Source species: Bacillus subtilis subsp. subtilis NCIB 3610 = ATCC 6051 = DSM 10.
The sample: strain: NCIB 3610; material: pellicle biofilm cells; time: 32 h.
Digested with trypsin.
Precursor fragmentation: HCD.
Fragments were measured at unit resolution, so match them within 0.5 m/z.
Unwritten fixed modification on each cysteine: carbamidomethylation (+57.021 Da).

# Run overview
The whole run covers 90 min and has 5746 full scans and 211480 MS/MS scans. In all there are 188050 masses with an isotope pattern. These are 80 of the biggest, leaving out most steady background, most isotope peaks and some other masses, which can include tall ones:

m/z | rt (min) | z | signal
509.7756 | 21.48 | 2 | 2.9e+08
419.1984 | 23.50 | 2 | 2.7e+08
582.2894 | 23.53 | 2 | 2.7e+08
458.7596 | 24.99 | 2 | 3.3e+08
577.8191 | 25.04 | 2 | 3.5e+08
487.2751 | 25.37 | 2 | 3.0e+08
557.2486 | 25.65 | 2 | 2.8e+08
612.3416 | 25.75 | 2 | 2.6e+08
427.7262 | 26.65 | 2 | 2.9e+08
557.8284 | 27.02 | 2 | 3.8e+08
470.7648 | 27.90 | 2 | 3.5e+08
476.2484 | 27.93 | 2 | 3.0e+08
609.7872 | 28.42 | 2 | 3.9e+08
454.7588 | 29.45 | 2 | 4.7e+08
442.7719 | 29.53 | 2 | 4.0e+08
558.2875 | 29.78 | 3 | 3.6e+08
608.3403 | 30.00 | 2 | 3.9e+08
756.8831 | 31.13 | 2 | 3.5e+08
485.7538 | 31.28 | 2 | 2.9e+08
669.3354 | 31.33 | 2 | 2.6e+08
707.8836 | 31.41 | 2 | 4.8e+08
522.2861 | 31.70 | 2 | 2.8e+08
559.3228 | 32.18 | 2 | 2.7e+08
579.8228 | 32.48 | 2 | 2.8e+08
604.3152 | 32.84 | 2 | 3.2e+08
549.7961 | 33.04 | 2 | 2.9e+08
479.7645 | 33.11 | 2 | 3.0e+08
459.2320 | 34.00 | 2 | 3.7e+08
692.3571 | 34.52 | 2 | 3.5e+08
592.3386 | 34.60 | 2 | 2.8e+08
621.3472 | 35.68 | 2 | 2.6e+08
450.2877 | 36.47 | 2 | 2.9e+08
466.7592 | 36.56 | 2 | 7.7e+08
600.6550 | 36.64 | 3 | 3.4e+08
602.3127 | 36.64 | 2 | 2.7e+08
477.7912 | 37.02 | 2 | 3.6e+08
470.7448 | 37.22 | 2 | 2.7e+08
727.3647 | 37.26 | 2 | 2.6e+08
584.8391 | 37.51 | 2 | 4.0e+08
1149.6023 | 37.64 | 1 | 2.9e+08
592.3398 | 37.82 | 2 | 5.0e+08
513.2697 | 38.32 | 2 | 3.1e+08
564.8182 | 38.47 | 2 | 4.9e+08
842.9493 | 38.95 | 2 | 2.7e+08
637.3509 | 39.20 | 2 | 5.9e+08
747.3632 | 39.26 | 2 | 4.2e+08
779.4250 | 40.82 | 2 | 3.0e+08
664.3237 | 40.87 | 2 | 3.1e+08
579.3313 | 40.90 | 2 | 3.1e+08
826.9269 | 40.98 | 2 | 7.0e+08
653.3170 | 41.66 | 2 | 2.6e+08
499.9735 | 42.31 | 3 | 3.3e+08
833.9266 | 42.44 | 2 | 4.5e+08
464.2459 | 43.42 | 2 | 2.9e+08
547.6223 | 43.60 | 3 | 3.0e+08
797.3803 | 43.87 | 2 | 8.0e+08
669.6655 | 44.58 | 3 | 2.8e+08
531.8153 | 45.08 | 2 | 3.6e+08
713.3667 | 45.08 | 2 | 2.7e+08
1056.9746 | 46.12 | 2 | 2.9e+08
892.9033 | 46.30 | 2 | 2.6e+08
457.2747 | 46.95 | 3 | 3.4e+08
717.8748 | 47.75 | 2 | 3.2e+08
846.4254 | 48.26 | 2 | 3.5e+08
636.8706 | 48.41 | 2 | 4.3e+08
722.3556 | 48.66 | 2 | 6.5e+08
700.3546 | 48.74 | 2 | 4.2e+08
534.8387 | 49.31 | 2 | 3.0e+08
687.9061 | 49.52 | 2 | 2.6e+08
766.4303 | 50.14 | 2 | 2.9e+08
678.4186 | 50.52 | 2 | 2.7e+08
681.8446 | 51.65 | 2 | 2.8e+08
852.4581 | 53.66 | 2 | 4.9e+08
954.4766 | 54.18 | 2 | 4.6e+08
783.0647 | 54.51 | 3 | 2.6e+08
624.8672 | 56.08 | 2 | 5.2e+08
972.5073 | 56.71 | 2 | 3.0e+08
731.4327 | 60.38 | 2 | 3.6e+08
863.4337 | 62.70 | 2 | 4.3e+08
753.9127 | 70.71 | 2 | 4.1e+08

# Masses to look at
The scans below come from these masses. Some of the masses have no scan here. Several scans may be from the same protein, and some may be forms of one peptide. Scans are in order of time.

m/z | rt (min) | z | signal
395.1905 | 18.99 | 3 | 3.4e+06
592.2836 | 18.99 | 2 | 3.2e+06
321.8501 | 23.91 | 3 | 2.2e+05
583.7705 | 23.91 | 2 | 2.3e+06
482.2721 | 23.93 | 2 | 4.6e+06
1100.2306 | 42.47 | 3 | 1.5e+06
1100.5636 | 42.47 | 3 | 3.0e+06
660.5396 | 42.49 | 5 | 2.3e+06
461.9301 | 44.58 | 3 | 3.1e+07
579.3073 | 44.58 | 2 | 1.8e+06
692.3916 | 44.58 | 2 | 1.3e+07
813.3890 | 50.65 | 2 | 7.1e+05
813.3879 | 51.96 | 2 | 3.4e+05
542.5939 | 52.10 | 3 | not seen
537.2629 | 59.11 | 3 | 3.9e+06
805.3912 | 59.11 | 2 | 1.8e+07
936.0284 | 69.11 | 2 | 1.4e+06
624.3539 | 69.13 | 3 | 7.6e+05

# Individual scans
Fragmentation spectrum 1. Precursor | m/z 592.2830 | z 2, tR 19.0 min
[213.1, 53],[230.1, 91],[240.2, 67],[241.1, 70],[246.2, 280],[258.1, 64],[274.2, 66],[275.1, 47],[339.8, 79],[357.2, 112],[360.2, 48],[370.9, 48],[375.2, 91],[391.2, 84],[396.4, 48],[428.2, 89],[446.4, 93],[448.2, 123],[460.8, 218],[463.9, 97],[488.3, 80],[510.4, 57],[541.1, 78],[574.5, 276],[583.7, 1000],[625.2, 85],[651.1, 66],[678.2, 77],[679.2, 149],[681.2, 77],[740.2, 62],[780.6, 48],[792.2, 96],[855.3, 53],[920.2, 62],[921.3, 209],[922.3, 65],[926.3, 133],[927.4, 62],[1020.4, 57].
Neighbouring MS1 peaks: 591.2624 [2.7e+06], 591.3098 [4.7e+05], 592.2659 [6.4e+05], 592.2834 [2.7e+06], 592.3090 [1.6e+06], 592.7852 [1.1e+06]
Suggested sequence: QEADDHIEVK
Probability correct: 99%
Protein: Uncharacterized aromatic compound monooxygenase YhjG (yhjG, O07561)
Annotation:
230.1 a2
240.2 b2-H2O
241.1 b2-NH3
246.2 y2
258.1 b2
357.2 y3-H2O
375.2 y3
428.2 y7(2+)
460.8 b8-H2O(2+)
463.9 y8(2+)
488.3 y4
541.1 b5-H2O
583.7 p-H2O(2+)
625.2 y5
678.2 b6-H2O
679.2 b6-NH3
740.2 y6
792.2 b7-NH3
855.3 y7
921.3 b8-NH3
922.3 b8-NH3+i
926.3 y8
927.4 y8+i
1020.4 b9-NH3

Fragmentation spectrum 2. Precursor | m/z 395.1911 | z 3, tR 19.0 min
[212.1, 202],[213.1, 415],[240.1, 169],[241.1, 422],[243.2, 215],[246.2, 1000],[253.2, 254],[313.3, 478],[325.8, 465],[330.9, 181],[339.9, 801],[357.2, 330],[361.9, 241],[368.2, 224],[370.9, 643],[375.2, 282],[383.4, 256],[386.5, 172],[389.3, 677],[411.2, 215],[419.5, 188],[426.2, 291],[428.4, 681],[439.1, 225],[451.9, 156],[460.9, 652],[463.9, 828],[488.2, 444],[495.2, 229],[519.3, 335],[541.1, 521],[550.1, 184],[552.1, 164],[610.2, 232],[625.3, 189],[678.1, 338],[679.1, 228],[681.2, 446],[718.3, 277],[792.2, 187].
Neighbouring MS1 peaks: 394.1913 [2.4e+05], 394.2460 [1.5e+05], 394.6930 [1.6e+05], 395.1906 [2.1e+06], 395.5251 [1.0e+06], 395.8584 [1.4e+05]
Same neutral mass as scan 1, at another charge and at about the same time. Shared peaks include that scan's y2, y3, y4, y5, y7(2+) and y8(2+).
Suggested sequence: QEADDHIEVK
Probability correct: 99%
Protein: Uncharacterized aromatic compound monooxygenase YhjG (yhjG, O07561)
Annotation:
240.1 b2-H2O
246.2 y2
313.3 y5(2+)
370.9 y6(2+)
375.2 y3
389.3 p-H2O(3+)
426.2 b4-H2O
428.4 y7(2+)
463.9 y8(2+)
488.2 y4
519.3 b9(2+)
625.3 y5

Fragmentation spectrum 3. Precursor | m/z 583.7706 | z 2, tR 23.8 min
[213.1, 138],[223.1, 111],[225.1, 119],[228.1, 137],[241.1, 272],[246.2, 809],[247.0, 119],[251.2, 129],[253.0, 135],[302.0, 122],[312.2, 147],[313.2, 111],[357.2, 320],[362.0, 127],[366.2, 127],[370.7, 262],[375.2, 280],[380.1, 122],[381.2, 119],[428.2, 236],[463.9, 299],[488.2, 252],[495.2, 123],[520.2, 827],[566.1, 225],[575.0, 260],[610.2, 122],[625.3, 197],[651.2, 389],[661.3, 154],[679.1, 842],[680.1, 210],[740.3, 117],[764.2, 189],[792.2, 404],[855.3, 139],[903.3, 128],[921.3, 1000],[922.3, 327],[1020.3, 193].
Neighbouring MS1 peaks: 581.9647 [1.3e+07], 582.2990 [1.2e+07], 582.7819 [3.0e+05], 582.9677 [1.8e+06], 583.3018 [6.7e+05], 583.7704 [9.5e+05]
Against scan 1, this peptide measures about 17.02 Da lighter. Shared peaks include that scan's y2, y3, y4, y5, y6, y7, y7(2+) and y8(2+). Moved by the same mass: that scan's b2 to 241.1.
Suggested sequence: (-17.03)-QEADDHIEVK
Probability correct: 99%
Protein: Uncharacterized aromatic compound monooxygenase YhjG (yhjG, O07561)
Annotation:
213.1 a2
228.1 y2-H2O
241.1 b2
246.2 y2
312.2 b3
370.7 y6(2+)
375.2 y3
428.2 y7(2+)
463.9 y8(2+)
488.2 y4
625.3 y5
679.1 b6
680.1 b6+i
740.3 y6
764.2 a7
792.2 b7
855.3 y7
903.3 b8-H2O
921.3 b8
922.3 b8+i
1020.3 b9

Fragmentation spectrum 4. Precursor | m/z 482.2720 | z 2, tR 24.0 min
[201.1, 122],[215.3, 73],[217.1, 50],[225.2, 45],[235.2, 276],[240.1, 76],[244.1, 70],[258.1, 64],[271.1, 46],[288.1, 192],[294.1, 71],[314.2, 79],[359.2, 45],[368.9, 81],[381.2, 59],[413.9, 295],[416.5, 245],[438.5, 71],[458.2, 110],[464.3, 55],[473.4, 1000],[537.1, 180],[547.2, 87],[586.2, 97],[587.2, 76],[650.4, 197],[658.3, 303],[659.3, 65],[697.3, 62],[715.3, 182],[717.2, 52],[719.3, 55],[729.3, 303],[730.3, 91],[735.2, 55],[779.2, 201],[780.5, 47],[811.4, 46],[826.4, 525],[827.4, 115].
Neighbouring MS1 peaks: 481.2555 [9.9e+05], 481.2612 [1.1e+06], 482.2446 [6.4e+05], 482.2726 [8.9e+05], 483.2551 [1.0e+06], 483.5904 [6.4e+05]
Suggested sequence: HPAAEGLLR
Probability correct: 99%
Protein: Uncharacterized aromatic compound monooxygenase YhjG (yhjG, O07561)
Annotation:
217.1 b2-H2O
235.2 b2
271.1 y2-NH3
288.1 y2
294.1 y5(2+)
359.2 b4-H2O
413.9 y8(2+)
458.2 y4
473.4 p-H2O(2+)
658.3 y6
659.3 y6+i
729.3 y7
730.3 y7+i
826.4 y8
827.4 y8+i

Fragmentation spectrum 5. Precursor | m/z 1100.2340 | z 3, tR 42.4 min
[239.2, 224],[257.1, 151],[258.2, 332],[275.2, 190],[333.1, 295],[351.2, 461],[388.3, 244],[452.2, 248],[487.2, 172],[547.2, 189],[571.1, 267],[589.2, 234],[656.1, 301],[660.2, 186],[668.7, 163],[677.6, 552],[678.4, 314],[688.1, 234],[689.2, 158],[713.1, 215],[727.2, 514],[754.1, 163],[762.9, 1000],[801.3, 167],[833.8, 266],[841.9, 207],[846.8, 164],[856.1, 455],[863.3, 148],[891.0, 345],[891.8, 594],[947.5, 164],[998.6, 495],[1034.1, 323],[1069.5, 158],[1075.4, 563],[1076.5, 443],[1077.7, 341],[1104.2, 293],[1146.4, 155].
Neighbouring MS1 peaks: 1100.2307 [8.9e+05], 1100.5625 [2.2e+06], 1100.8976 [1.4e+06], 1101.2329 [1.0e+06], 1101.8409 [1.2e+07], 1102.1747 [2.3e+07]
Suggested sequence: NVHTILIRPDGHVAWAVDASAPDCSEVIQK
Probability correct: 90%
Protein: Uncharacterized aromatic compound monooxygenase YhjG (yhjG, O07561)
Annotation:
257.1 y2-H2O
275.2 y2
333.1 b3-H2O
351.2 b3
388.3 y3
452.2 b4
487.2 y4
547.2 b5-H2O
677.6 b12(2+)
727.2 b13(2+)
762.9 b14(2+)
863.3 y7
891.0 b16(2+)
947.5 b8
1075.4 y9
1076.5 y9+i
1146.4 y10

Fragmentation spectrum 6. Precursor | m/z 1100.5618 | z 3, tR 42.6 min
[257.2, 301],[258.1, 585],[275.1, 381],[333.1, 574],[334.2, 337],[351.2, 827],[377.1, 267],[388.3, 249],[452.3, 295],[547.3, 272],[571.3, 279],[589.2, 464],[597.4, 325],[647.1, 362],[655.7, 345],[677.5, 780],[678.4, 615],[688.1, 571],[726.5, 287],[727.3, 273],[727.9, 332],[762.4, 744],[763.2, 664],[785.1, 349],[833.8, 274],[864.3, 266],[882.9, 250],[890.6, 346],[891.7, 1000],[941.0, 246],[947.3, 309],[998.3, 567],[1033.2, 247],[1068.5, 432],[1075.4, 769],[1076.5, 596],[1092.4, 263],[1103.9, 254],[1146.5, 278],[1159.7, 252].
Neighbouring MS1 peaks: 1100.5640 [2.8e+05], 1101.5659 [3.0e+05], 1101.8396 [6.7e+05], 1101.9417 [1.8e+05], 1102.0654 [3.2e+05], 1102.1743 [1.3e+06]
Suggested sequence: NVHTILIRPDGHVAWAVDASAPDCSEVIQK at M+1
Probability correct: 90%
Protein: Uncharacterized aromatic compound monooxygenase YhjG (yhjG, O07561)
Annotation:
257.2 y2-H2O
275.1 y2
333.1 b3-H2O
351.2 b3
388.3 y3
452.3 b4
547.3 b5-H2O
677.5 b12(2+)
762.4 b14(2+)
941.0 b17(2+)
998.3 b18(2+)
1033.2 y19-H2O(2+) or b19(2+)
1075.4 y9
1076.5 y9+i
1103.9 b21-H2O(2+) or b21-NH3(2+)
1146.5 y10
1159.7 b10

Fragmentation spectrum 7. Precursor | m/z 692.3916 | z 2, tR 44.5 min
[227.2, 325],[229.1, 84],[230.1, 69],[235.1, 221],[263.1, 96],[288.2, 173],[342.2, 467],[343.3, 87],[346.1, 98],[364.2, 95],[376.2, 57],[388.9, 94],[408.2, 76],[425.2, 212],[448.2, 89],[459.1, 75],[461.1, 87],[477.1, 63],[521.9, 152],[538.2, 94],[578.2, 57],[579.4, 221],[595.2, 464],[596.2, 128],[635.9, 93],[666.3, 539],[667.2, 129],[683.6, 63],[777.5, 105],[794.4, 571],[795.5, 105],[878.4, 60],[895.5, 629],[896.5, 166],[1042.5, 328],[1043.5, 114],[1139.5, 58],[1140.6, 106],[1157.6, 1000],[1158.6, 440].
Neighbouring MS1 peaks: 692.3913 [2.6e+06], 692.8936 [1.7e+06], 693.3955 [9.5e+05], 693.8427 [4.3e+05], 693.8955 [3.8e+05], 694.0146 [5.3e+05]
Suggested sequence: LIDFTQAGLHLR
Probability correct: 99%
Protein: Uncharacterized aromatic compound monooxygenase YhjG (yhjG, O07561)
Annotation:
227.2 b2
288.2 y2
342.2 b3
408.2 y3-NH3
425.2 y3
448.2 y8(2+)
521.9 y9(2+)
538.2 y4
578.2 y5-NH3
579.4 y10(2+)
595.2 y5
596.2 y5+i
635.9 y11(2+)
666.3 y6
667.2 y6+i
683.6 p-H2O(2+)
777.5 y7-NH3
794.4 y7
795.5 y7+i
878.4 y8-NH3
895.5 y8
896.5 y8+i
1042.5 y9
1043.5 y9+i
1139.5 y10-H2O
1140.6 y10-NH3
1157.6 y10
1158.6 y10+i

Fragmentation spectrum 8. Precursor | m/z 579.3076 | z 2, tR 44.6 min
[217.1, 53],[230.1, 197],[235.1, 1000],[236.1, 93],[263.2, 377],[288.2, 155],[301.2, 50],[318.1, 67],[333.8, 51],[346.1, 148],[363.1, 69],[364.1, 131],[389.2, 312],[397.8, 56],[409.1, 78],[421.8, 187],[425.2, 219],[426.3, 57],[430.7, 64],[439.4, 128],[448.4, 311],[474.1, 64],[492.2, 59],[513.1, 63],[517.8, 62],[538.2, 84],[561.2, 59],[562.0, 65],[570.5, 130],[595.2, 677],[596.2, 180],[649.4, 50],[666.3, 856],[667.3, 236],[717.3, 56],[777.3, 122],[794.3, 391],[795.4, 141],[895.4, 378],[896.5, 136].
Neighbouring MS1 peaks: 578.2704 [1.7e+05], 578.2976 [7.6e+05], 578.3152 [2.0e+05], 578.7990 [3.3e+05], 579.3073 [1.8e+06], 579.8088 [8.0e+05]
Against scan 7, the neutral mass is about 226.17 Da lighter. The two peak together, so the shorter may have broken off the longer in the ion source. The peaks in common include that scan's y2, y3, y4, y5, y6, y7, y8 and y8(2+).
Suggested sequence: DFTQAGLHLR
Probability correct: 99%
Protein: Uncharacterized aromatic compound monooxygenase YhjG (yhjG, O07561)
Annotation:
235.1 a2
263.2 b2
288.2 y2
333.8 y6(2+)
346.1 b3-H2O
364.1 b3
397.8 y7(2+)
425.2 y3
426.3 y3+i
439.4 y8-H2O(2+)
448.4 y8(2+)
474.1 b4-H2O
492.2 b4
538.2 y4
570.5 p-H2O(2+)
595.2 y5
596.2 y5+i
649.4 y6-NH3
666.3 y6
667.3 y6+i
777.3 y7-NH3
794.3 y7
795.4 y7+i
895.4 y8
896.5 y8+i

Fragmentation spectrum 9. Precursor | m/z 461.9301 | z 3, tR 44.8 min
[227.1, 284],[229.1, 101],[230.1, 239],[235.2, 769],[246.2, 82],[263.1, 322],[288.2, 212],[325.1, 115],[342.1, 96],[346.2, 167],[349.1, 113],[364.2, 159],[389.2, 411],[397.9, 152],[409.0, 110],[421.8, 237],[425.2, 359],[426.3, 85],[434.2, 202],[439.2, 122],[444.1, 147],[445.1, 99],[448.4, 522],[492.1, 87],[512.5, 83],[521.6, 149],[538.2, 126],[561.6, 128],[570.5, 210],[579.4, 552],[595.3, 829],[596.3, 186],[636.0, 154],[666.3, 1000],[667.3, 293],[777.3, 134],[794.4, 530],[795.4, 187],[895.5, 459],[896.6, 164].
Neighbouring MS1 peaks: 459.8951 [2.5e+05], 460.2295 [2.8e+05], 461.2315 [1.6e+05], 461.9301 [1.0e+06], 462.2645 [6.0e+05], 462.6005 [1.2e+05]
The same neutral mass as scan 7, at another charge and at about the same time. Recurring here: that scan's y5, y6, y7, y8, y8(2+), y9(2+), y10(2+) and y11(2+).
Suggested sequence: LIDFTQAGLHLR
Probability correct: 99%
Protein: Uncharacterized aromatic compound monooxygenase YhjG (yhjG, O07561)
Annotation:
227.1 b2
288.2 y2
342.1 b3
397.9 y7(2+)
425.2 y3
426.3 y3+i
448.4 y8(2+)
521.6 y9(2+)
538.2 y4
579.4 y10(2+)
595.3 y5
596.3 y5+i
636.0 y11(2+)
666.3 y6
667.3 y6+i
794.4 y7
795.4 y7+i
895.5 y8
896.6 y8+i

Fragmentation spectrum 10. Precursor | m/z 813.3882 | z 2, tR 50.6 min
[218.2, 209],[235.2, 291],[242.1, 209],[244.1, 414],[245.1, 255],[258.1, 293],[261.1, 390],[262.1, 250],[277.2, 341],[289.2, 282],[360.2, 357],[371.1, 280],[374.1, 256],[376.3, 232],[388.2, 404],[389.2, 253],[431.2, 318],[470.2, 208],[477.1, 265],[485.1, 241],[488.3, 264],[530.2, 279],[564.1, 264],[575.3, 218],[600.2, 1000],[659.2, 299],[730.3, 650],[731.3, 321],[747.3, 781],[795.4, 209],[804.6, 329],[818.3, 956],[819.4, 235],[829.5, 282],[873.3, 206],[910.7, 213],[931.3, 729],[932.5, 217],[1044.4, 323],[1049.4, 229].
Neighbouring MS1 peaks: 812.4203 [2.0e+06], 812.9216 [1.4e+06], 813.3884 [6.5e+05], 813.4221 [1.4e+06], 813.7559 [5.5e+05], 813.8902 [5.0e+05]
Suggested sequence: SM(+15.99)MSELLAFPDVNR
Probability correct: 95%
Other contenders: SMM(+15.99)SELLAFPDVNR, probability 5%
The fragments leave the site open.
Protein: Uncharacterized aromatic compound monooxygenase YhjG (yhjG, O07561)
Annotation (best match):
289.2 y2
371.1 y3-NH3
388.2 y3
485.1 y4-H2O
564.1 b5-H2O
600.2 y5
730.3 y6-NH3
731.3 y6-NH3+i
747.3 y6
804.6 p-H2O(2+)
818.3 y7
819.4 y7+i
931.3 y8
932.5 y8+i
1044.4 y9

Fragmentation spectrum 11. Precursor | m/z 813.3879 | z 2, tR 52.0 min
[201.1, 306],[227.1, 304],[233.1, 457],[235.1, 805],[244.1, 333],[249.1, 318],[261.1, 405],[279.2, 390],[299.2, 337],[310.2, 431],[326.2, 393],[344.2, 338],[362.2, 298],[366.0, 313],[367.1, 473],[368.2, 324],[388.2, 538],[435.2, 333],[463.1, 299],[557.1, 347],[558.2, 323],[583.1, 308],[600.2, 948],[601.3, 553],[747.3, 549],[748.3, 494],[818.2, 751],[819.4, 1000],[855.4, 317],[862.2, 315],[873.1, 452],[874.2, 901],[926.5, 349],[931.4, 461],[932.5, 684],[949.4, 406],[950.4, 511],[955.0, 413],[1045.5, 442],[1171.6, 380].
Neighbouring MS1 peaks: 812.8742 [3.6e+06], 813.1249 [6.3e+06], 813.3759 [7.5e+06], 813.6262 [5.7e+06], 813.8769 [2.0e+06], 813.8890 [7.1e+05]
The same precursor as scan 10. Shared peaks include scan 10's y3, y5, y6, y7 and y8.
Suggested sequence: SM(+15.99)MSELLAFPDVNR
Probability correct: 70%
Other contenders: SMM(+15.99)SELLAFPDVNR, probability 30%
The fragments leave the site open.
Protein: Uncharacterized aromatic compound monooxygenase YhjG (yhjG, O07561)
Annotation (best match):
235.1 b2
366.0 b3
388.2 y3
600.2 y5
747.3 y6
818.2 y7
931.4 y8

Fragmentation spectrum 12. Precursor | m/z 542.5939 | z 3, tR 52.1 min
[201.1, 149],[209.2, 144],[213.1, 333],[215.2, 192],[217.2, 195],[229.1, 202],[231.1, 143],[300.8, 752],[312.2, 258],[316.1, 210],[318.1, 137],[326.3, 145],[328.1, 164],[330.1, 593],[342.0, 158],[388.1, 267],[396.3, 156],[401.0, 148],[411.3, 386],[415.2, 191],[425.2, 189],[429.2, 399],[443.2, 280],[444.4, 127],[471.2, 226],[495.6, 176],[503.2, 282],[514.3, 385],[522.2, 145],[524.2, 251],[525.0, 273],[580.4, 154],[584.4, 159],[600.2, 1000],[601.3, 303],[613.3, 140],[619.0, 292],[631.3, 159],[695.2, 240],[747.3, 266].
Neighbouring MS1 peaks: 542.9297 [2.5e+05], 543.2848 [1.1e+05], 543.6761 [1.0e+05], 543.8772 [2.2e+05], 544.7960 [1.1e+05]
Suggested sequence: SMM(+15.99)SELLAFPDVNR
Probability correct: 45%
Other contenders: SM(+15.99)MSELLAFPDVNR, probability 45%
The fragments leave the site open.
Protein: Uncharacterized aromatic compound monooxygenase YhjG (yhjG, O07561)
Annotation (best match):
300.8 y5(2+)
388.1 y3
503.2 y4
600.2 y5
601.3 y5+i
695.2 b6
747.3 y6

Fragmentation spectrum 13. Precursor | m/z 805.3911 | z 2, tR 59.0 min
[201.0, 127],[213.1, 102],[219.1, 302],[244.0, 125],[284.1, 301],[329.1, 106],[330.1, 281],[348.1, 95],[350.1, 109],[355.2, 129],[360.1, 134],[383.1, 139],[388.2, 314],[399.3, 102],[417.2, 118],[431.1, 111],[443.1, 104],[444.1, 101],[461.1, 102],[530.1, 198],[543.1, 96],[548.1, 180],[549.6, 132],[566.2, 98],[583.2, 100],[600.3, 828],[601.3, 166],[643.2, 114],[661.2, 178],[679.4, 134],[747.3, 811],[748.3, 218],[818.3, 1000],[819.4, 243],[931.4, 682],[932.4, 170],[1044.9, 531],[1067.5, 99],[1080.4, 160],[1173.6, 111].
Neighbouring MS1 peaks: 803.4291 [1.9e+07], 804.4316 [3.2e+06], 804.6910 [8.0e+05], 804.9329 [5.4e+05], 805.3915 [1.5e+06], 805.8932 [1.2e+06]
Relative to scan 10, the neutral mass is about 15.99 Da lighter. Recurring here: scan 10's y3, y5, y6, y7, y8 and y9.
Suggested sequence: SMMSELLAFPDVNR
Probability correct: 99%
Protein: Uncharacterized aromatic compound monooxygenase YhjG (yhjG, O07561)
Annotation:
201.0 b2-H2O
219.1 b2
350.1 b3
388.2 y3
548.1 b5-H2O
566.2 b5
600.3 y5
601.3 y5+i
661.2 b6-H2O
679.4 b6
747.3 y6
748.3 y6+i
818.3 y7
819.4 y7+i
931.4 y8
932.4 y8+i
1044.9 y9
1173.6 y10

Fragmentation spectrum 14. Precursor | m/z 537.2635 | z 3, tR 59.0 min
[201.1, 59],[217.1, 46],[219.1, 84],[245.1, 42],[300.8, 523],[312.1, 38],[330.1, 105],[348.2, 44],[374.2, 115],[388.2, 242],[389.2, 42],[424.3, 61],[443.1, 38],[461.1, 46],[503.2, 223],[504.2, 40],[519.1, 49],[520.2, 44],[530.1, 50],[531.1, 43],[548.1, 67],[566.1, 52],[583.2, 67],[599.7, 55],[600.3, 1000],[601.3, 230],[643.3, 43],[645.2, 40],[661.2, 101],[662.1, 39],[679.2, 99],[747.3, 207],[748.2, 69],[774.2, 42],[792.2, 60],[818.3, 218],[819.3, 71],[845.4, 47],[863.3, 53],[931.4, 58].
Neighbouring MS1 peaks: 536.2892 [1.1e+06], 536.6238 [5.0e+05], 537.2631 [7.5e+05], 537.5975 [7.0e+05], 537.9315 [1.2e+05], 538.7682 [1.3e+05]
Same neutral mass as scan 13, at another charge and at about the same time. Recurring here: scan 13's b2, b5, b6, y3, y5, y6, y7 and y8.
Suggested sequence: SMMSELLAFPDVNR
Probability correct: 99%
Protein: Uncharacterized aromatic compound monooxygenase YhjG (yhjG, O07561)
Annotation:
219.1 b2
300.8 y5(2+)
374.2 y6(2+)
388.2 y3
389.2 y3+i
503.2 y4
504.2 y4+i
548.1 b5-H2O
566.1 b5
583.2 y5-NH3
600.3 y5
601.3 y5+i
661.2 b12(2+) or b6-H2O
679.2 b6
747.3 y6
748.2 y6+i
792.2 b7
818.3 y7
819.3 y7+i
845.4 b8-H2O
863.3 b8
931.4 y8

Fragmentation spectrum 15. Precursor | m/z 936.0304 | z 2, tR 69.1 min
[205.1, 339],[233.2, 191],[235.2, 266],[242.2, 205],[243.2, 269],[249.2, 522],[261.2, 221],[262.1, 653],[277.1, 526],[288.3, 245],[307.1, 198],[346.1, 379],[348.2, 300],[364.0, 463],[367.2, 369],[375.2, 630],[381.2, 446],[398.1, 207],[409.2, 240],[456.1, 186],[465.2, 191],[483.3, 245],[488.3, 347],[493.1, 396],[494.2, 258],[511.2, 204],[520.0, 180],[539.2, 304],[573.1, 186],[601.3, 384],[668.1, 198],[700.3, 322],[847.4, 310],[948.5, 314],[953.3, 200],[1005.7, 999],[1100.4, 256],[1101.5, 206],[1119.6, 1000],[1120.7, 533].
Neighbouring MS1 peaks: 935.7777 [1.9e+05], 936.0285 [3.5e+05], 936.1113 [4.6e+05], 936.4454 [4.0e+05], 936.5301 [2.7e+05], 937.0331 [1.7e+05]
Suggested sequence: LYSFLQNGTFVLLSLR
Probability correct: 99%
Protein: Uncharacterized aromatic compound monooxygenase YhjG (yhjG, O07561)
Annotation:
249.2 a2
277.1 b2
288.3 y2
346.1 b3-H2O
364.0 b3
375.2 y3
483.3 a4
488.3 y4
493.1 b4-H2O
511.2 b4
601.3 y5
700.3 y6
847.4 y7
948.5 y8
1005.7 y9
1119.6 y10
1120.7 y10+i

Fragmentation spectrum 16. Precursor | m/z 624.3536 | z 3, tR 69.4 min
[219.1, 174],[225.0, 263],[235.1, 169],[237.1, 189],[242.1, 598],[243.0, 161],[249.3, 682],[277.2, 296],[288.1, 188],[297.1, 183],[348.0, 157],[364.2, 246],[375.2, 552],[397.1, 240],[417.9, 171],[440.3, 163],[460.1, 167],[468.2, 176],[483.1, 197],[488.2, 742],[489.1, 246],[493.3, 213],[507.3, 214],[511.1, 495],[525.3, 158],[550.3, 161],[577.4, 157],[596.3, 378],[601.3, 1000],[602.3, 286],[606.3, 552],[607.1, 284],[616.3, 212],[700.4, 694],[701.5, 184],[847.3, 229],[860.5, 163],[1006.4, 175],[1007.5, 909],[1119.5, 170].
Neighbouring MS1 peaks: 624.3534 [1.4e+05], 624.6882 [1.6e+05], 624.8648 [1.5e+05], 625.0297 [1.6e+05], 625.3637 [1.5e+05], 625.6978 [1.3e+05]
The same neutral mass as scan 15, in a different charge state and at about the same time. Recurring here: that scan's b4, y2, y3, y4, y5, y6, y7 and y10.
Suggested sequence: LYSFLQNGTFVLLSLR
Probability correct: 99%
Protein: Uncharacterized aromatic compound monooxygenase YhjG (yhjG, O07561)
Annotation:
249.3 a2
277.2 b2
288.1 y2
364.2 b3
375.2 y3
483.1 a4
488.2 y4
489.1 y4+i
493.3 b4-H2O
511.1 b4
577.4 b10-H2O(2+)
596.3 a5
601.3 y5
602.3 y5+i
606.3 b5-H2O
607.1 b5-H2O+i
700.4 y6
701.5 y6+i
847.3 y7
1006.4 b9-H2O
1119.5 y10

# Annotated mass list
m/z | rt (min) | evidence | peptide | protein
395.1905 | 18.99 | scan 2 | QEADDHIEVK | yhjG
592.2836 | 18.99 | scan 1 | QEADDHIEVK | yhjG
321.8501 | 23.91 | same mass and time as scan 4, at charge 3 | HPAAEGLLR | yhjG
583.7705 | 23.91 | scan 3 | (-17.03)-QEADDHIEVK | yhjG
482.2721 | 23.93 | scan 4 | HPAAEGLLR | yhjG
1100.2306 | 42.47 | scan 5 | NVHTILIRPDGHVAWAVDASAPDCSEVIQK | yhjG
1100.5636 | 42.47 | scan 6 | NVHTILIRPDGHVAWAVDASAPDCSEVIQK at M+1 | yhjG
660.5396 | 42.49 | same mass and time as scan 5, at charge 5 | NVHTILIRPDGHVAWAVDASAPDCSEVIQK | yhjG
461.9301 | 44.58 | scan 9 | LIDFTQAGLHLR | yhjG
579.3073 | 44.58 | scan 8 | DFTQAGLHLR | yhjG
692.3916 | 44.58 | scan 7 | LIDFTQAGLHLR | yhjG
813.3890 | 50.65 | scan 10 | SM(+15.99)MSELLAFPDVNR (site uncertain) | yhjG
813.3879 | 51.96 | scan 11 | SM(+15.99)MSELLAFPDVNR (site uncertain) | yhjG
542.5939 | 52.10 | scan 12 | SMM(+15.99)SELLAFPDVNR (site uncertain) | yhjG
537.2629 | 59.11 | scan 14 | SMMSELLAFPDVNR | yhjG
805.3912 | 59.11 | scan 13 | SMMSELLAFPDVNR | yhjG
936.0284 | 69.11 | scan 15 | LYSFLQNGTFVLLSLR | yhjG
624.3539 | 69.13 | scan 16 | LYSFLQNGTFVLLSLR | yhjG

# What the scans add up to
- Scans 1, 2, 3, 4, 5, 6, 7, 8, 9, 10, 11, 12, 13, 14, 15 and 16: 7 peptides of Uncharacterized aromatic compound monooxygenase YhjG (yhjG, O07561). These scans cover residues 330-338, 346-371, 415-440 and 458-487 of its 499 residues.